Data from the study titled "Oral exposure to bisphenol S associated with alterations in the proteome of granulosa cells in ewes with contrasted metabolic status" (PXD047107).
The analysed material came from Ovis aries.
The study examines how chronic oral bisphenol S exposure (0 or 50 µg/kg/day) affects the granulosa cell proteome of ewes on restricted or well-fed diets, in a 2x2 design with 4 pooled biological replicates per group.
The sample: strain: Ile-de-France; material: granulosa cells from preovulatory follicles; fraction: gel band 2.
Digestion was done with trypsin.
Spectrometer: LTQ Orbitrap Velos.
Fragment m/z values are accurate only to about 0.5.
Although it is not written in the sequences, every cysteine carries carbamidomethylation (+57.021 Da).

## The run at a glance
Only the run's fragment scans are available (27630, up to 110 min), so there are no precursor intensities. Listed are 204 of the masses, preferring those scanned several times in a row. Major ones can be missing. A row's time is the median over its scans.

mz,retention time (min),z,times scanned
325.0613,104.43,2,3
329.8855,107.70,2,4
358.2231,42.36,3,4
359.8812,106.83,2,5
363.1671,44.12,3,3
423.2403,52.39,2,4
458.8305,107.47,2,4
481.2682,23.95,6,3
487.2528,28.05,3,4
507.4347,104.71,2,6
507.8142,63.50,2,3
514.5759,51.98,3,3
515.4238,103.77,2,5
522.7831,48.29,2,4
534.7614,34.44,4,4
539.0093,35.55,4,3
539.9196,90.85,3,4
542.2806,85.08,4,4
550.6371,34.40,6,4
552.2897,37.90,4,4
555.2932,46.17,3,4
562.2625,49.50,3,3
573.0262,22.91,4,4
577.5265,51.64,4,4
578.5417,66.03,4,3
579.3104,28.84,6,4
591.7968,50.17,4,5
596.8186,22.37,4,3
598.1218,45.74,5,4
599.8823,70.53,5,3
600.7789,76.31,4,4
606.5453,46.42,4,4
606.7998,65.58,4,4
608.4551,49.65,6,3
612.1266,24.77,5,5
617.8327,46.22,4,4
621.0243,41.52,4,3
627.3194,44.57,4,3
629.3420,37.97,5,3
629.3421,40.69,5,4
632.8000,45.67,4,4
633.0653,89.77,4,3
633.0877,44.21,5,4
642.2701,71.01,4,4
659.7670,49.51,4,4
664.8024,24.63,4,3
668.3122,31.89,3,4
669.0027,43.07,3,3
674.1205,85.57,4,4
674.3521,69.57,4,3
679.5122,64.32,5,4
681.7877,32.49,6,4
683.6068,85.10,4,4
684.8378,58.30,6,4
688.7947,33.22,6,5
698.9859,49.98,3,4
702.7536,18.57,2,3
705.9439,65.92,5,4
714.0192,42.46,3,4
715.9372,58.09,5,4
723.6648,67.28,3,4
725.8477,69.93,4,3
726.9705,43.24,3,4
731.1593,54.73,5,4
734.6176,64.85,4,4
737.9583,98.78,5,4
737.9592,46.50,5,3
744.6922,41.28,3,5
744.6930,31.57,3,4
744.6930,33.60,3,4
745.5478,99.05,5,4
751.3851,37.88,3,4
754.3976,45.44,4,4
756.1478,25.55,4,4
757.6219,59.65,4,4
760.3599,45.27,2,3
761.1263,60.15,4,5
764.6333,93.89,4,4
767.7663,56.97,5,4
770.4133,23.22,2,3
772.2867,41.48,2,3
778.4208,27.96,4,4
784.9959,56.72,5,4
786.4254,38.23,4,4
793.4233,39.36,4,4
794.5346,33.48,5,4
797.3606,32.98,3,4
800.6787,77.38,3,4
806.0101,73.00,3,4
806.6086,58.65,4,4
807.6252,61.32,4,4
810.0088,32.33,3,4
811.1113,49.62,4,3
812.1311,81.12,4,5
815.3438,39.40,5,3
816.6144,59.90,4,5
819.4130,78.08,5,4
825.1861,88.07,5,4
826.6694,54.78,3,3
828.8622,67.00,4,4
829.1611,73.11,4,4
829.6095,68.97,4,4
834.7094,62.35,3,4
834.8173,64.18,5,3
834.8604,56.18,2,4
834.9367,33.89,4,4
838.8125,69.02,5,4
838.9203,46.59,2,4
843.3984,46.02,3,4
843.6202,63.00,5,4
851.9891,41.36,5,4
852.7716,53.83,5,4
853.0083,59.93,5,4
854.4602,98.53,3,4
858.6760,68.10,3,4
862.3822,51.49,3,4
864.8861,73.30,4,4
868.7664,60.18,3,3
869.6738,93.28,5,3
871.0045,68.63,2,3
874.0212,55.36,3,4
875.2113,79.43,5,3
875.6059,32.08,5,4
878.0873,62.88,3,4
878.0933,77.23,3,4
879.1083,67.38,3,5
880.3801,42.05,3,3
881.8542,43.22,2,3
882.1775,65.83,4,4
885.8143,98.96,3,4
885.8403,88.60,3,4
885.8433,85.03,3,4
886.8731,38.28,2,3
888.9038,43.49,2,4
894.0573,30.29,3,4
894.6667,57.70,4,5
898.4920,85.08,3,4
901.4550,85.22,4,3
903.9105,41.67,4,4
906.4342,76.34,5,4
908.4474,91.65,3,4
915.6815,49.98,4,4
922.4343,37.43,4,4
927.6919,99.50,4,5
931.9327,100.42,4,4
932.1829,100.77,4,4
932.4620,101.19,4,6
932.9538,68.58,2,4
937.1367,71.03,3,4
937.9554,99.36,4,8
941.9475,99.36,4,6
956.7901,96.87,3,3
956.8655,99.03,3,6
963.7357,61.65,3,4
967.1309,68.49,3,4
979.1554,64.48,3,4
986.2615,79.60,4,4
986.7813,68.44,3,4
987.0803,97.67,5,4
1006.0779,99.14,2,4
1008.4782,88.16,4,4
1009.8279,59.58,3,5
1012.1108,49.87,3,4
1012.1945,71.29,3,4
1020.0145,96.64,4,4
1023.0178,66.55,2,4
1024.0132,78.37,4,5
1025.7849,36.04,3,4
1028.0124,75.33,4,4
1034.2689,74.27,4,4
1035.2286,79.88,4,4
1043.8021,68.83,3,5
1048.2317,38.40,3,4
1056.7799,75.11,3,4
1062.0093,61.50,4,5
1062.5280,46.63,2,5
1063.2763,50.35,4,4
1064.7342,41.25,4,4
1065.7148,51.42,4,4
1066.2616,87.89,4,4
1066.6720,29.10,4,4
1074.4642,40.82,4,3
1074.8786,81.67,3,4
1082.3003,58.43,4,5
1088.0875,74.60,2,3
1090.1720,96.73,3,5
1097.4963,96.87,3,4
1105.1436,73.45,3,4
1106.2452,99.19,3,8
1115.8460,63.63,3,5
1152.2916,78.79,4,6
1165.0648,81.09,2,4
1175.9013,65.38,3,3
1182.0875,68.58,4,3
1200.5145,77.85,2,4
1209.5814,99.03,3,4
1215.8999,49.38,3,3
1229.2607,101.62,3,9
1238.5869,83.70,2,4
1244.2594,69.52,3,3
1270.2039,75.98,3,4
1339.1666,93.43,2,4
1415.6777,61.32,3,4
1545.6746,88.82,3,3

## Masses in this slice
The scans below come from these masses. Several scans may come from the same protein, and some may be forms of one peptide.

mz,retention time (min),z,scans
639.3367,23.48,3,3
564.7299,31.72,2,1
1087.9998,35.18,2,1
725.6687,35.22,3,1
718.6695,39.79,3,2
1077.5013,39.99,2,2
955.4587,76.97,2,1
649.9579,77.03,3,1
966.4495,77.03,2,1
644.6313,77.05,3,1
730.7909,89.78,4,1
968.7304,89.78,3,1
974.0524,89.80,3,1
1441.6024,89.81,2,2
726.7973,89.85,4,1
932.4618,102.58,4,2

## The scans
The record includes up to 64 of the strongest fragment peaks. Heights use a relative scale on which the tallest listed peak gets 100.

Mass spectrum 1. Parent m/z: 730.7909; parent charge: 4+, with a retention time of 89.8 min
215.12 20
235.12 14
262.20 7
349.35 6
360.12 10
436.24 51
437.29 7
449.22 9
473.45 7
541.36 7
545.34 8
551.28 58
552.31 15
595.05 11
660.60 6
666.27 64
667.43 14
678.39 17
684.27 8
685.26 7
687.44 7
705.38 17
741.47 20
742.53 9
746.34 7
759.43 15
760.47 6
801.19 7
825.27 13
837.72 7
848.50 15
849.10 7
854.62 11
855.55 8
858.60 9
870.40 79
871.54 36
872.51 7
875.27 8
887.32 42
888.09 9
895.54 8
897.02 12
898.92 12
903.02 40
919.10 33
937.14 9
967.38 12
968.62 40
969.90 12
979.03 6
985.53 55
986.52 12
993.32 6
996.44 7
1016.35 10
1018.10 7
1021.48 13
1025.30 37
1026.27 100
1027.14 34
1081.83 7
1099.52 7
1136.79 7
Putative peptide: LTYAYFIGGDAGDAFDGYDFGDDSSDK with a calcium ion in place of two protons (+37.947 Da); the site is not settled 90%
Annotated peaks: 215.12 b_2; 262.20 y_2; 349.35 y_3; 436.24 y_4; 437.29 y_4 iso1; 449.22 b_4; 551.28 y_5; 552.31 y_5 iso1; 666.27 y_6; 667.43 y_6 iso1; 705.38 y_7-18; 741.47 b_6-18; 742.53 b_6-18 iso1; 759.43 b_6; 760.47 b_6 iso1; 858.60 b_16^2+; 870.40 y_8; 871.54 y_8 iso1; 872.51 b_7; 875.27 y_16^2+; 887.32 b_17^2+; 967.38 y_9-18; 968.62 b_18^2+; 985.53 y_9; 996.44 y_19^2+; 1025.30 y_20^2+; 1026.27 b_19^2+; 1099.52 b_20^2+

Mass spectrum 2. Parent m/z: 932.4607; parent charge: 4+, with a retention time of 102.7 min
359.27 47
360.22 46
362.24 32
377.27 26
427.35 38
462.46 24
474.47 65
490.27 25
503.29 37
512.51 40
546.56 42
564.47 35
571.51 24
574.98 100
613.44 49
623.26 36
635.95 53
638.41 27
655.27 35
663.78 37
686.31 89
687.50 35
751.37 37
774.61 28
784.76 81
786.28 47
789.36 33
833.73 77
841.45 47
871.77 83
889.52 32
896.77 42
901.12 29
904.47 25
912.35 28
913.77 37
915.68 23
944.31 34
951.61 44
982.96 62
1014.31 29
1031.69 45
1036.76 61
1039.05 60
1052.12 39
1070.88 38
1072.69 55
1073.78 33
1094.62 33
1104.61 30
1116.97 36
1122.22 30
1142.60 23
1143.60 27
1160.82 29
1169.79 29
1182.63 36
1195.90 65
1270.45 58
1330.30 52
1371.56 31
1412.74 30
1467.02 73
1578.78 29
Putative peptide: unknown

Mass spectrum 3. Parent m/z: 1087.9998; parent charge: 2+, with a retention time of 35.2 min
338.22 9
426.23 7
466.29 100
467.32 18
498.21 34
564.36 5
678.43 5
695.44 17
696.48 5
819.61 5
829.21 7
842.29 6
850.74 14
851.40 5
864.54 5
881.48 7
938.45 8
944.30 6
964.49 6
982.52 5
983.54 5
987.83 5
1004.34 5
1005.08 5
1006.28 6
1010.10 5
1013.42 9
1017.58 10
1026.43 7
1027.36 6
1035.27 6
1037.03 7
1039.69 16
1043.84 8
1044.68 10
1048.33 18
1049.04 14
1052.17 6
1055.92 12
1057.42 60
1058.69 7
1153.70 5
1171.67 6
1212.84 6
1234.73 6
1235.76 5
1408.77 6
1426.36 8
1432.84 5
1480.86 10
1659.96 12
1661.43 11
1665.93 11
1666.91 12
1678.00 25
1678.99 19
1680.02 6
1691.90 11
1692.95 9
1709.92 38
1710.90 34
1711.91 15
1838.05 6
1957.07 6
Putative peptide: TSTADYASFKVTGENDKYR + a sodium ion in place of a proton (+21.982 Da) (site open) 40%
Annotated peaks: 338.22 y_2; 466.29 y_3; 467.32 y_3 iso1; 498.21 b_5; 564.36 y_4-17; 678.43 y_5-17; 695.44 y_5; 696.48 y_5 iso1; 819.61 b_8; 864.54 y_7-17; 881.48 y_7; 938.45 a_9; 964.49 y_8-18; 982.52 y_8; 1480.86 b_14; 1659.96 y_14-18; 1678.00 y_14; 1678.99 y_14 iso1; 1691.90 b_16-18; 1692.95 b_16-18 iso1; 1709.92 b_16; 1710.90 b_16 iso1; 1838.05 b_17

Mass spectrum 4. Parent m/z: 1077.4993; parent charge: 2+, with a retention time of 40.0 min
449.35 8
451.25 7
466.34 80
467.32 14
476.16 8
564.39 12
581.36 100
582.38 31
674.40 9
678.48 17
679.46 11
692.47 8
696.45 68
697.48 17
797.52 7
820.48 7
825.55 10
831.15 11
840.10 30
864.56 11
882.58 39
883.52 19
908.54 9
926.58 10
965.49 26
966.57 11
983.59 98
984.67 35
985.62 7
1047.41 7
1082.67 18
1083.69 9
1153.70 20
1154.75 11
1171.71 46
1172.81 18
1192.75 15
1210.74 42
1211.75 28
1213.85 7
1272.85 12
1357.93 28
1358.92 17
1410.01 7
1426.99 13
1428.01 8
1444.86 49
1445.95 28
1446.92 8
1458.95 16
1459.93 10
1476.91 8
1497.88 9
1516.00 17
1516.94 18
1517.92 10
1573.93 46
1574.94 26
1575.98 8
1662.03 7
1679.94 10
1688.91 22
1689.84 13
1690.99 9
Putative peptide: TSTADYASFKVTGEN[Deamidated]DKYR 85%
Annotated peaks: 449.35 y_3-17; 466.34 y_3; 467.32 y_3 iso1; 476.16 b_5; 564.39 y_4-17; 581.36 y_4; 582.38 y_4 iso1; 678.48 y_5-18; 692.47 b_7-18; 696.45 y_5; 697.48 y_5 iso1; 797.52 b_8; 825.55 y_6; 831.15 y_14-18^2+; 840.10 y_14^2+; 864.56 y_7-18; 882.58 y_7; 883.52 y_7 iso1; 926.58 b_9-18; 965.49 y_8-18; 983.59 y_8; 984.67 y_8 iso1; 1082.67 y_9; 1083.69 y_9 iso1; 1153.70 b_11-18; 1154.75 b_11-18 iso1; 1171.71 b_11; 1172.81 b_11 iso1; 1192.75 y_10-18; 1210.74 y_10; 1211.75 y_10 iso1; 1272.85 b_12; 1357.93 y_11; 1358.92 y_11 iso1; 1444.86 y_12; 1445.95 y_12 iso1; 1458.95 b_14; 1459.93 b_14 iso1; 1497.88 y_13-18; 1516.00 y_13; 1516.94 y_13 iso1; 1573.93 b_15; 1574.94 b_15 iso1; 1662.03 y_14-17; 1688.91 b_16; 1689.84 b_16 iso1

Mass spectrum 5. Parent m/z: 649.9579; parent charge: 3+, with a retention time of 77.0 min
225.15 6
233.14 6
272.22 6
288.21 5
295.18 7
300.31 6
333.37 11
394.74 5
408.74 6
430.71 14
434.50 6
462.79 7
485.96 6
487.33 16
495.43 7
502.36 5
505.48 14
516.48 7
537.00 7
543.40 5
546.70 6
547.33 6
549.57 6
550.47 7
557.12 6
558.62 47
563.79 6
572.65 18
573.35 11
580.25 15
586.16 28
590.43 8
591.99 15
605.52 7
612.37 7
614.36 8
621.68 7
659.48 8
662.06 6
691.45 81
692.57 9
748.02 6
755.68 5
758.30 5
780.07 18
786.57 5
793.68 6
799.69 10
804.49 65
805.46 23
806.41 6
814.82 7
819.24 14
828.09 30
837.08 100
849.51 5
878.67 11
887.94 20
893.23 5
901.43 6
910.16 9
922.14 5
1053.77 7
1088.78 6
Putative peptide: SSTPNGYDNGIIWATWK plus a calcium ion in place of two protons (+37.947 Da), site not determined 90%
Annotated peaks: 333.37 y_2; 430.71 b_8^2+; 487.33 b_5; 505.48 y_4; 572.65 b_11^2+; 691.45 y_5; 692.57 y_5 iso1; 786.57 y_6-18; 799.69 b_15-18^2+; 804.49 y_6; 805.46 y_6 iso1; 828.09 y_14-18^2+; 837.08 y_14^2+; 878.67 y_15-18^2+; 901.43 b_16^2+; 1088.78 y_9

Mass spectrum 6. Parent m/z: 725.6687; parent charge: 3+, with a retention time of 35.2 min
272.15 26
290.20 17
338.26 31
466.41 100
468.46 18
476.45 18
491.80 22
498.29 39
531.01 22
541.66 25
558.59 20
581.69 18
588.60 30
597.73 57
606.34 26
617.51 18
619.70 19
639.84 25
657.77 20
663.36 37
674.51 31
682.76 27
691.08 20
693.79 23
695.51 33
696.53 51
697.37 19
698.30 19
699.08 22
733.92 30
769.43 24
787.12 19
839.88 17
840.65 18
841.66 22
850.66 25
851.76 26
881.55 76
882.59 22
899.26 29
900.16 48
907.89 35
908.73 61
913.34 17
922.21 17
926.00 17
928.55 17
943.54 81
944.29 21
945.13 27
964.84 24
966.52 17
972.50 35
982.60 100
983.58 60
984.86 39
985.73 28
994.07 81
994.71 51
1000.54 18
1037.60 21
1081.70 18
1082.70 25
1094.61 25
Putative peptide: TSTADYASFKVTGENDKYR plus a sodium ion in place of a proton (+21.982 Da), site not determined 90%
Annotated peaks: 290.20 b_3; 338.26 y_2; 466.41 y_3; 491.80 y_8^2+; 498.29 b_5; 541.66 y_9^2+; 597.73 b_11^2+; 663.36 y_17^3+; 695.51 y_5; 881.55 y_7; 882.59 y_7 iso1; 907.89 y_15^2+; 943.54 y_16^2+; 966.52 b_9; 982.60 y_8; 983.58 y_8 iso1; 994.07 y_17^2+; 1037.60 y_18^2+; 1081.70 y_9; 1094.61 b_10

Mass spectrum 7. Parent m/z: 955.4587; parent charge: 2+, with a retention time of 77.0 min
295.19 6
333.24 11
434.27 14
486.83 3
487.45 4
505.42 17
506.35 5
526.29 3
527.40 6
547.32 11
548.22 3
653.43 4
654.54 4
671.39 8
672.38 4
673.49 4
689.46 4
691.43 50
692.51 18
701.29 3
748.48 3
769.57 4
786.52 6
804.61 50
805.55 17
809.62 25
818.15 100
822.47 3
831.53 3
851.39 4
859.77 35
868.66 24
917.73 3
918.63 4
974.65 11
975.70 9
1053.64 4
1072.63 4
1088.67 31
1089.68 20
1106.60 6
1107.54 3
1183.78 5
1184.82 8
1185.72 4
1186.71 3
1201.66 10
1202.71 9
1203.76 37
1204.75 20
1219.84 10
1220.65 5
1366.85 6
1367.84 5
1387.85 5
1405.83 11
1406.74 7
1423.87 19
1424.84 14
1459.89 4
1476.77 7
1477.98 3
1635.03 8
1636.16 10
Compared with scan 5, this peptide measures about 37.95 Da lighter. Shared peaks include scan 5's y_2, y_4, y_5, y_6 and y_9. Shifted by that mass, divided by the ion's charge: that scan's y_14^2+ to 818.15.
Putative peptide: SSTPNGYDNGIIWATWK 99%
Annotated peaks: 333.24 y_2; 434.27 y_3; 505.42 y_4; 506.35 y_4 iso1; 526.29 b_6-18; 527.40 b_6-17; 673.49 y_5-18; 689.46 b_7-18; 691.43 y_5; 692.51 y_5 iso1; 769.57 y_13^2+; 786.52 y_6-18; 804.61 y_6; 805.55 y_6 iso1; 818.15 y_14^2+; 822.47 b_8; 859.77 y_15-18^2+; 868.66 y_15^2+; 917.73 y_7; 918.63 b_9-18; 974.65 y_8; 1088.67 y_9; 1089.68 y_9 iso1; 1106.60 b_11; 1107.54 b_11 iso1; 1201.66 b_12-18; 1203.76 y_10; 1204.75 y_10 iso1; 1219.84 b_12; 1220.65 b_12 iso1; 1366.85 y_11; 1367.84 y_11 iso1; 1387.85 b_13-18; 1405.83 b_13 or y_12-18; 1423.87 y_12; 1424.84 y_12 iso1; 1459.89 b_14-17; 1476.77 b_14; 1635.03 y_14

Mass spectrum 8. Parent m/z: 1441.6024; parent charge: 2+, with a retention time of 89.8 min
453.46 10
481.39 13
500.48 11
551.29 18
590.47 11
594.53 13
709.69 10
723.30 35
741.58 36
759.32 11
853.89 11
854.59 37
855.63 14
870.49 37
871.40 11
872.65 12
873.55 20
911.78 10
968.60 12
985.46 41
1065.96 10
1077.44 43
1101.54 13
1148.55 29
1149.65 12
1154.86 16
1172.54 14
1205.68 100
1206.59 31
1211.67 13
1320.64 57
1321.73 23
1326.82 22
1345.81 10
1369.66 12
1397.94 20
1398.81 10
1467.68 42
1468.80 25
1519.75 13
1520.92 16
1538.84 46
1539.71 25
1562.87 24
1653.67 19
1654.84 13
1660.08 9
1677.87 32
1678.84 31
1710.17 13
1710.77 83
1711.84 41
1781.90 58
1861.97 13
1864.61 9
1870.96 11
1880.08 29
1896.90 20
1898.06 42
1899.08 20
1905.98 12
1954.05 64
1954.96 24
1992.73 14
Compared with scan 1, this peptide measures about 37.94 Da lighter. The peaks in common include scan 1's b_7, y_5, y_8 and y_9.
Putative peptide: LTYAYFIGGDAGDAFDGYDFGDDSSDK 99%
Annotated peaks: 551.29 y_5; 594.53 b_5-18; 723.30 y_7; 741.58 b_6-18; 854.59 b_7-18; 855.63 b_7-18 iso1; 870.49 y_8; 871.40 y_8 iso1; 872.65 b_7; 968.60 b_9-18; 985.46 y_9; 1101.54 b_10; 1148.55 y_10; 1149.65 y_10 iso1; 1205.68 y_11; 1206.59 y_11 iso1; 1211.67 b_12-18; 1320.64 y_12; 1321.73 y_12 iso1; 1326.82 b_13-18; 1467.68 y_13; 1468.80 y_13 iso1; 1538.84 y_14; 1539.71 y_14 iso1; 1562.87 b_15; 1653.67 y_15; 1654.84 y_15 iso1; 1677.87 b_16; 1678.84 b_16 iso1; 1710.77 y_16; 1711.84 y_16 iso1; 1781.90 y_17; 1896.90 y_18; 1898.06 b_18; 1899.08 b_18 iso1; 1954.05 y_19; 1954.96 y_19 iso1

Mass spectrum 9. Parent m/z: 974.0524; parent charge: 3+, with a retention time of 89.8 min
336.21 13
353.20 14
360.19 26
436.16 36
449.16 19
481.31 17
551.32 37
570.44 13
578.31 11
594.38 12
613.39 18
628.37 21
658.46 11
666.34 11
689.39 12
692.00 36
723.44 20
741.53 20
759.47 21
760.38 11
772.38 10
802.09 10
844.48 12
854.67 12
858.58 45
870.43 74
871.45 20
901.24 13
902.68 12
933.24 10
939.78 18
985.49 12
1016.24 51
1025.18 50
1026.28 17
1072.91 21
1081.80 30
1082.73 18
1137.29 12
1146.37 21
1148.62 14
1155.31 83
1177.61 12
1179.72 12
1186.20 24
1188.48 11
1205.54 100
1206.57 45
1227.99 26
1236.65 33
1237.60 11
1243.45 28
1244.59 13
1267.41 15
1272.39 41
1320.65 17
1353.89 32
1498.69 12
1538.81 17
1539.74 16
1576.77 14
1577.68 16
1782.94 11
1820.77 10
The same neutral mass as scan 1, at another charge and at about the same time. A modification may sit on another residue here, which would move the fragments between the two sites. Recurring here: scan 1's b_6, b_16^2+, y_4, y_5, y_6, y_8, y_9 and y_20^2+.
Putative peptide: LTYAYFIGGDAGDAFDGYDFGDDSSDK, carrying a calcium ion in place of two protons (+37.947 Da) at an undetermined site 90%
Annotated peaks: 360.19 b_3-18; 436.16 y_4; 551.32 y_5; 570.44 b_10^2+; 594.38 b_5-18; 666.34 y_6; 692.00 b_13^2+; 723.44 y_7; 741.53 b_6-18; 759.47 b_6; 760.38 b_6 iso1; 858.58 b_16^2+; 870.43 y_8; 871.45 y_8 iso1; 985.49 y_9; 1025.18 y_20^2+; 1081.80 y_21^2+; 1148.62 y_10; 1155.31 y_22^2+; 1188.48 y_11-17; 1205.54 y_11; 1206.57 y_11 iso1; 1236.65 y_23^2+; 1243.45 b_23^2+; 1272.39 y_24^2+; 1320.65 y_12; 1353.89 y_25^2+; 1538.81 y_14; 1539.74 y_14 iso1

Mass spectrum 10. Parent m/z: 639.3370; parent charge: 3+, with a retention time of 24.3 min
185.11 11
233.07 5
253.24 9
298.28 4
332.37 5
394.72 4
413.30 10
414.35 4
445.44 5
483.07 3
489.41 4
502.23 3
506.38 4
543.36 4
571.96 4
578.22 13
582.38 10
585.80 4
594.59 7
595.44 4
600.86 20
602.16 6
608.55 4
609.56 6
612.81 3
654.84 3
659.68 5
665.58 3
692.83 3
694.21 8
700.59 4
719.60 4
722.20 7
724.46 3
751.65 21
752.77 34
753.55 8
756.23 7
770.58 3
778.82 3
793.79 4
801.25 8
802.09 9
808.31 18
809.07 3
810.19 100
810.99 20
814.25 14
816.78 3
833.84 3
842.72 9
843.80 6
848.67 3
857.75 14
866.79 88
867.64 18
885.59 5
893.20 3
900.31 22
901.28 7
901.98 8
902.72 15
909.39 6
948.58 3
Putative peptide: LAIDGQQ[Deamidated]HHLGGAKKAGDV 50%; or LAIDGQ[Deamidated]QHHLGGAKKAGDV 45%
Annotated peaks under the best match: 185.11 b_2; 233.07 y_2; 298.28 b_3; 413.30 b_4; 578.22 y_17^3+; 752.77 y_15^2+; 810.19 y_16^2+; 814.25 b_16^2+; 842.72 b_17^2+; 866.79 y_17^2+; 900.31 b_18^2+; 901.98 y_18^2+

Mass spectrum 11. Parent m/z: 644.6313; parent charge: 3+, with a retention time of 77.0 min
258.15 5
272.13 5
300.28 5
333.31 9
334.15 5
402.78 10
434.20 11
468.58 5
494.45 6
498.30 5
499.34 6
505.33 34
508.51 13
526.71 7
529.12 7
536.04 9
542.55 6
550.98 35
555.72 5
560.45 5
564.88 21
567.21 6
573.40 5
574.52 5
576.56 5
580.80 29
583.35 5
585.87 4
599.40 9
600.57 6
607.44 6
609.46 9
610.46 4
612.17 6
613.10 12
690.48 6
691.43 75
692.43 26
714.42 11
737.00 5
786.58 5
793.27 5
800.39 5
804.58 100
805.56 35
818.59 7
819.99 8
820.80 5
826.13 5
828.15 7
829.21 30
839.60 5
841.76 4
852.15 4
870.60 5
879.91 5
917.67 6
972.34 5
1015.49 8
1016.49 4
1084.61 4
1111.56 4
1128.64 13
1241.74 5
Putative peptide: unassigned

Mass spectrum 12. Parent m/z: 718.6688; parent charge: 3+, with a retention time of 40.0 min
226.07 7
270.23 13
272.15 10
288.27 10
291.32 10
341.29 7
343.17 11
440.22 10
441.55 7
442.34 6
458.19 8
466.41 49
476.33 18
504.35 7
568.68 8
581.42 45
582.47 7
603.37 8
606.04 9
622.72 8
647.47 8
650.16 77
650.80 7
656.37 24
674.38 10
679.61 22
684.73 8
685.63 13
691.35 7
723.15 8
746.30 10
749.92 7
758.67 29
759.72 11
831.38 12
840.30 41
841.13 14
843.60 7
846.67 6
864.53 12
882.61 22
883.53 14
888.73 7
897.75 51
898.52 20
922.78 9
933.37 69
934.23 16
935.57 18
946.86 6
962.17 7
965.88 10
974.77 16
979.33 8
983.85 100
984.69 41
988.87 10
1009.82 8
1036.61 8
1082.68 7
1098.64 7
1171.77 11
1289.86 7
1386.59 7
The same neutral mass as scan 4, in a different charge state and at about the same time. The peaks in common include scan 4's b_5, b_11, y_3, y_4, y_7, y_9 and y_14^2+.
Putative peptide: TSTADYASFKVTGEN[Deamidated]DKYR 98%
Annotated peaks: 291.32 y_4^2+; 466.41 y_3; 476.33 b_5; 581.42 y_4; 582.47 y_4 iso1; 606.04 y_10^2+; 622.72 y_16^3+; 656.37 y_17^3+ or b_13-18^2+; 679.61 y_11^2+; 723.15 y_12^2+; 758.67 y_13^2+; 840.30 y_14^2+; 864.53 y_7-18; 882.61 y_7; 883.53 y_7 iso1; 888.73 y_15-18^2+; 897.75 y_15^2+; 933.37 y_16^2+; 974.77 y_17-18^2+; 983.85 y_17^2+; 1082.68 y_9; 1171.77 b_11

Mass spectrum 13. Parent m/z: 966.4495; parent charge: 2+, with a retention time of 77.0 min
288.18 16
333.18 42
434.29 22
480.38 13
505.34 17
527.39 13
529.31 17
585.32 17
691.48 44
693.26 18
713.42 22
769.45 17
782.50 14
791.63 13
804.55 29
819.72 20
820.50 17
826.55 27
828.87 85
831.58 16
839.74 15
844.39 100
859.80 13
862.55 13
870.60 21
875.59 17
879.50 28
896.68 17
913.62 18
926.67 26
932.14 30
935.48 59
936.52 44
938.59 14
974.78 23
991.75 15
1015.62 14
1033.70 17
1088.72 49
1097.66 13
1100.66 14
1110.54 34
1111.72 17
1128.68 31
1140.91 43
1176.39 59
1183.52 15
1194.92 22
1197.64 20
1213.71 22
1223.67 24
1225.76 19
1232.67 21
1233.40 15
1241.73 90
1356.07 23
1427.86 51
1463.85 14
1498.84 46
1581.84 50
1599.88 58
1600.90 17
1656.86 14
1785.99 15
Against scan 7, the neutral mass is about 21.98 Da heavier. The peaks in common include that scan's y_2, y_3, y_4, y_5, y_6, y_8 and y_9. Moved by the same mass: that scan's b_8 to 844.39, b_11 to 1128.68, b_12 to 1241.73, b_14 to 1498.84, y_10 to 1225.76.
Putative peptide: SSTPNGYDNGIIWATWK plus a sodium ion in place of a proton (+21.982 Da), site not determined 90%
Annotated peaks: 333.18 y_2; 434.29 y_3; 505.34 y_4; 527.39 b_6-17; 691.48 y_5; 804.55 y_6; 826.55 b_8-18; 828.87 y_14^2+; 844.39 b_8; 870.60 y_15-18^2+; 879.50 y_15^2+; 974.78 y_8; 1015.62 b_10; 1088.72 y_9; 1100.66 a_11; 1110.54 b_11-18; 1111.72 b_11-18 iso1; 1128.68 b_11; 1213.71 a_12; 1223.67 b_12-18; 1225.76 y_10; 1241.73 b_12; 1427.86 b_13; 1498.84 b_14; 1581.84 b_15-18; 1599.88 b_15; 1600.90 b_15 iso1; 1656.86 y_14; 1785.99 b_16

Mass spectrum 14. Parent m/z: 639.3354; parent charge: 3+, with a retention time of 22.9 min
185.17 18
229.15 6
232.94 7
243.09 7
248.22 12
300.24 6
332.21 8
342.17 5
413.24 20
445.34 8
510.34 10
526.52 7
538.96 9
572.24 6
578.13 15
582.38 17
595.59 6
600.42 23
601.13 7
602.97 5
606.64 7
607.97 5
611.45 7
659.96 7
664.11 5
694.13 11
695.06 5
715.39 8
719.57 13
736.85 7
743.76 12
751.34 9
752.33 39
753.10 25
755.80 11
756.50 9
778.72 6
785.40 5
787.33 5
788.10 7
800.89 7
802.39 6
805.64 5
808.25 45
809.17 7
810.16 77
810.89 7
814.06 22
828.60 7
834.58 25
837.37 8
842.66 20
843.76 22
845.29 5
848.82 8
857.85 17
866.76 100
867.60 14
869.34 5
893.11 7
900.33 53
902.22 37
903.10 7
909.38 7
Putative peptide: LAIDGQQ[Deamidated]HHLGGAKKAGDV 60%; or LAIDGQ[Deamidated]QHHLGGAKKAGDV 35%
Annotated peaks under the best match: 185.17 b_2; 413.24 b_4; 578.13 y_17^3+ or b_11-17^2+; 600.42 y_6-17 or b_18^3+; 659.96 y_13^2+; 752.33 y_15^2+; 802.39 y_9; 810.16 y_16^2+; 814.06 b_16^2+; 842.66 b_17^2+; 866.76 y_17^2+; 900.33 b_18^2+; 902.22 y_18^2+

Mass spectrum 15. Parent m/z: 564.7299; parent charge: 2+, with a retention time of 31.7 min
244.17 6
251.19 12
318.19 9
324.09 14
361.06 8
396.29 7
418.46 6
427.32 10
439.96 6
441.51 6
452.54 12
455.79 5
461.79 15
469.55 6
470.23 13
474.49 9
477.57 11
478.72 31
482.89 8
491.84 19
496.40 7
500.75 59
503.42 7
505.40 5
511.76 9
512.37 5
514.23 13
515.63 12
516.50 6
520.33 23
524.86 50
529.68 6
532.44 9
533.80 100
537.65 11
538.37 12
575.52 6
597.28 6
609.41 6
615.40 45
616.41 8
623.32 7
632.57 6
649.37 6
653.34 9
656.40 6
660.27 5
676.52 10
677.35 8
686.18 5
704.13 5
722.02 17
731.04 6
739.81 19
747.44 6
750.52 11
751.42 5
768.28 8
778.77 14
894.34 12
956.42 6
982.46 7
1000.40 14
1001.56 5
Putative peptide: TSTADYASFK, carrying a calcium ion in place of two protons (+37.947 Da) at an undetermined site 90%
Annotated peaks: 361.06 b_4; 452.54 y_4; 514.23 b_5; 597.28 y_5-18; 615.40 y_5; 616.41 y_5 iso1; 649.37 a_6; 768.28 y_6; 982.46 b_9

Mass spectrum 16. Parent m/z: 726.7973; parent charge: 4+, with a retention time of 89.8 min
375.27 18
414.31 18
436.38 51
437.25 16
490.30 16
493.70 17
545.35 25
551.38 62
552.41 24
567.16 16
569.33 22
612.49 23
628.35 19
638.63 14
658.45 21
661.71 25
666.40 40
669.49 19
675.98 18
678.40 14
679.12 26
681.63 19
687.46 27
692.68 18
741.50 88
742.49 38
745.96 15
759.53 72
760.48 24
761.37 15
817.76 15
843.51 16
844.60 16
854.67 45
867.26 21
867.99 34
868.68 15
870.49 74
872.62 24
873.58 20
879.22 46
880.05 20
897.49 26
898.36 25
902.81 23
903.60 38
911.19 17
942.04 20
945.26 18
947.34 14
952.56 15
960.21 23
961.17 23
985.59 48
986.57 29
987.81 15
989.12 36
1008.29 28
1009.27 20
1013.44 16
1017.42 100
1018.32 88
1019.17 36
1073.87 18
Putative peptide: LTYAYFIGGDAGDAFDGYDFGDDSSDK and a sodium ion in place of a proton (+21.982 Da), position not fixed by the fragments 40%
Annotated peaks: 436.38 y_4; 437.25 y_4 iso1; 551.38 y_5; 552.41 y_5 iso1; 612.49 b_5; 666.40 y_6; 741.50 b_6-18; 742.49 b_6-18 iso1; 759.53 b_6; 760.48 b_6 iso1; 844.60 a_7; 870.49 y_8; 872.62 b_7; 879.22 b_17^2+; 960.21 y_18^2+; 985.59 y_9

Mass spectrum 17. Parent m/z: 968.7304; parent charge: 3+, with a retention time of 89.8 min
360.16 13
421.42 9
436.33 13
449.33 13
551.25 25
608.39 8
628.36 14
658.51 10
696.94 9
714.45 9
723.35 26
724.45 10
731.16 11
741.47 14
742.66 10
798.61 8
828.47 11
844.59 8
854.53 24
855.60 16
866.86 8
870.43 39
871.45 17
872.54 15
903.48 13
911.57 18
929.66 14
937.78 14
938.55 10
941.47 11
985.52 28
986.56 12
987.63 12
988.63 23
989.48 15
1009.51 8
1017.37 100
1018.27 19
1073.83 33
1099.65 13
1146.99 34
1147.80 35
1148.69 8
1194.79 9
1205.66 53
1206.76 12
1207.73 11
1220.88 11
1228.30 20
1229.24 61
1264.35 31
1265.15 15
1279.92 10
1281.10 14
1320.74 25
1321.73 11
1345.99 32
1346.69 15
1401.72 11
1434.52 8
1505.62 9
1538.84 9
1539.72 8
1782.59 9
Relative to scan 8, this peptide measures about 21.98 Da heavier. The peaks in common include that scan's y_5, y_7, y_8, y_9, y_11, y_12 and y_14.
Putative peptide: LTYAYFIGGDAGDAFDGYDFGDDSSDK, carrying a sodium ion in place of a proton (+21.982 Da) at an undetermined site 90%
Annotated peaks: 436.33 y_4; 449.33 b_4; 551.25 y_5; 723.35 y_7; 724.45 y_7 iso1; 741.47 b_6-18; 844.59 a_7; 854.53 b_7-18; 855.60 b_7-18 iso1; 866.86 y_16^2+; 870.43 y_8; 871.45 y_8 iso1; 911.57 b_8-18; 929.66 b_8; 985.52 y_9; 988.63 y_19^2+; 1017.37 y_20^2+; 1073.83 y_21^2+; 1146.99 y_22^2+; 1205.66 y_11; 1206.76 y_11 iso1; 1264.35 y_24^2+; 1320.74 y_12; 1321.73 y_12 iso1; 1345.99 y_25^2+; 1538.84 y_14; 1539.72 y_14 iso1

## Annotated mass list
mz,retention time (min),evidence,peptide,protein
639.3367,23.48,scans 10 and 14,LAIDGQQ[Deamidated]HHLGGAKKAGDV (site uncertain),FGG
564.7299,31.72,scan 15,TSTADYASFK with a calcium ion in place of two protons (+37.947 Da) (unlocalised),FGG
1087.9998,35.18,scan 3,TSTADYASFKVTGENDKYR + a sodium ion in place of a proton (+21.982 Da) (site open) (only a guess),"FGG, if the peptide is right"
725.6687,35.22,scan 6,"TSTADYASFKVTGENDKYR and a sodium ion in place of a proton (+21.982 Da), position not fixed by the fragments",FGG
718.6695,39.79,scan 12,TSTADYASFKVTGEN[Deamidated]DKYR,FGG
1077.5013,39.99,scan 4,TSTADYASFKVTGEN[Deamidated]DKYR,FGG
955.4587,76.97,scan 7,SSTPNGYDNGIIWATWK,FGG
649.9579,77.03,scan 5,"SSTPNGYDNGIIWATWK plus a calcium ion in place of two protons (+37.947 Da), site not determined",FGG
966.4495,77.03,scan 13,"SSTPNGYDNGIIWATWK and a sodium ion in place of a proton (+21.982 Da), position not fixed by the fragments",FGG
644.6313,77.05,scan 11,not assigned,-
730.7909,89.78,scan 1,LTYAYFIGGDAGDAFDGYDFGDDSSDK with a calcium ion in place of two protons (+37.947 Da) (unlocalised),FGG
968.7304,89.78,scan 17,"LTYAYFIGGDAGDAFDGYDFGDDSSDK and a sodium ion in place of a proton (+21.982 Da), position not fixed by the fragments",FGG
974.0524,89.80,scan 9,LTYAYFIGGDAGDAFDGYDFGDDSSDK with a calcium ion in place of two protons (+37.947 Da) (unlocalised),FGG
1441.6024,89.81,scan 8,LTYAYFIGGDAGDAFDGYDFGDDSSDK,FGG
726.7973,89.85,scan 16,"LTYAYFIGGDAGDAFDGYDFGDDSSDK plus a sodium ion in place of a proton (+21.982 Da), site not determined (only a guess)","FGG, if the peptide is right"
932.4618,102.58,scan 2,not assigned,-

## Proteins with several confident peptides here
- Scans 1, 4, 5, 6, 7, 8, 9, 10, 12, 13, 14, 15 and 17: 5 peptides of Fibrinogen gamma chain (FGG, A0AC11BYL8). These scans cover residues 281-326, 381-397 and 416-434 of its 434 residues. Scans 3 and 16 may belong here too.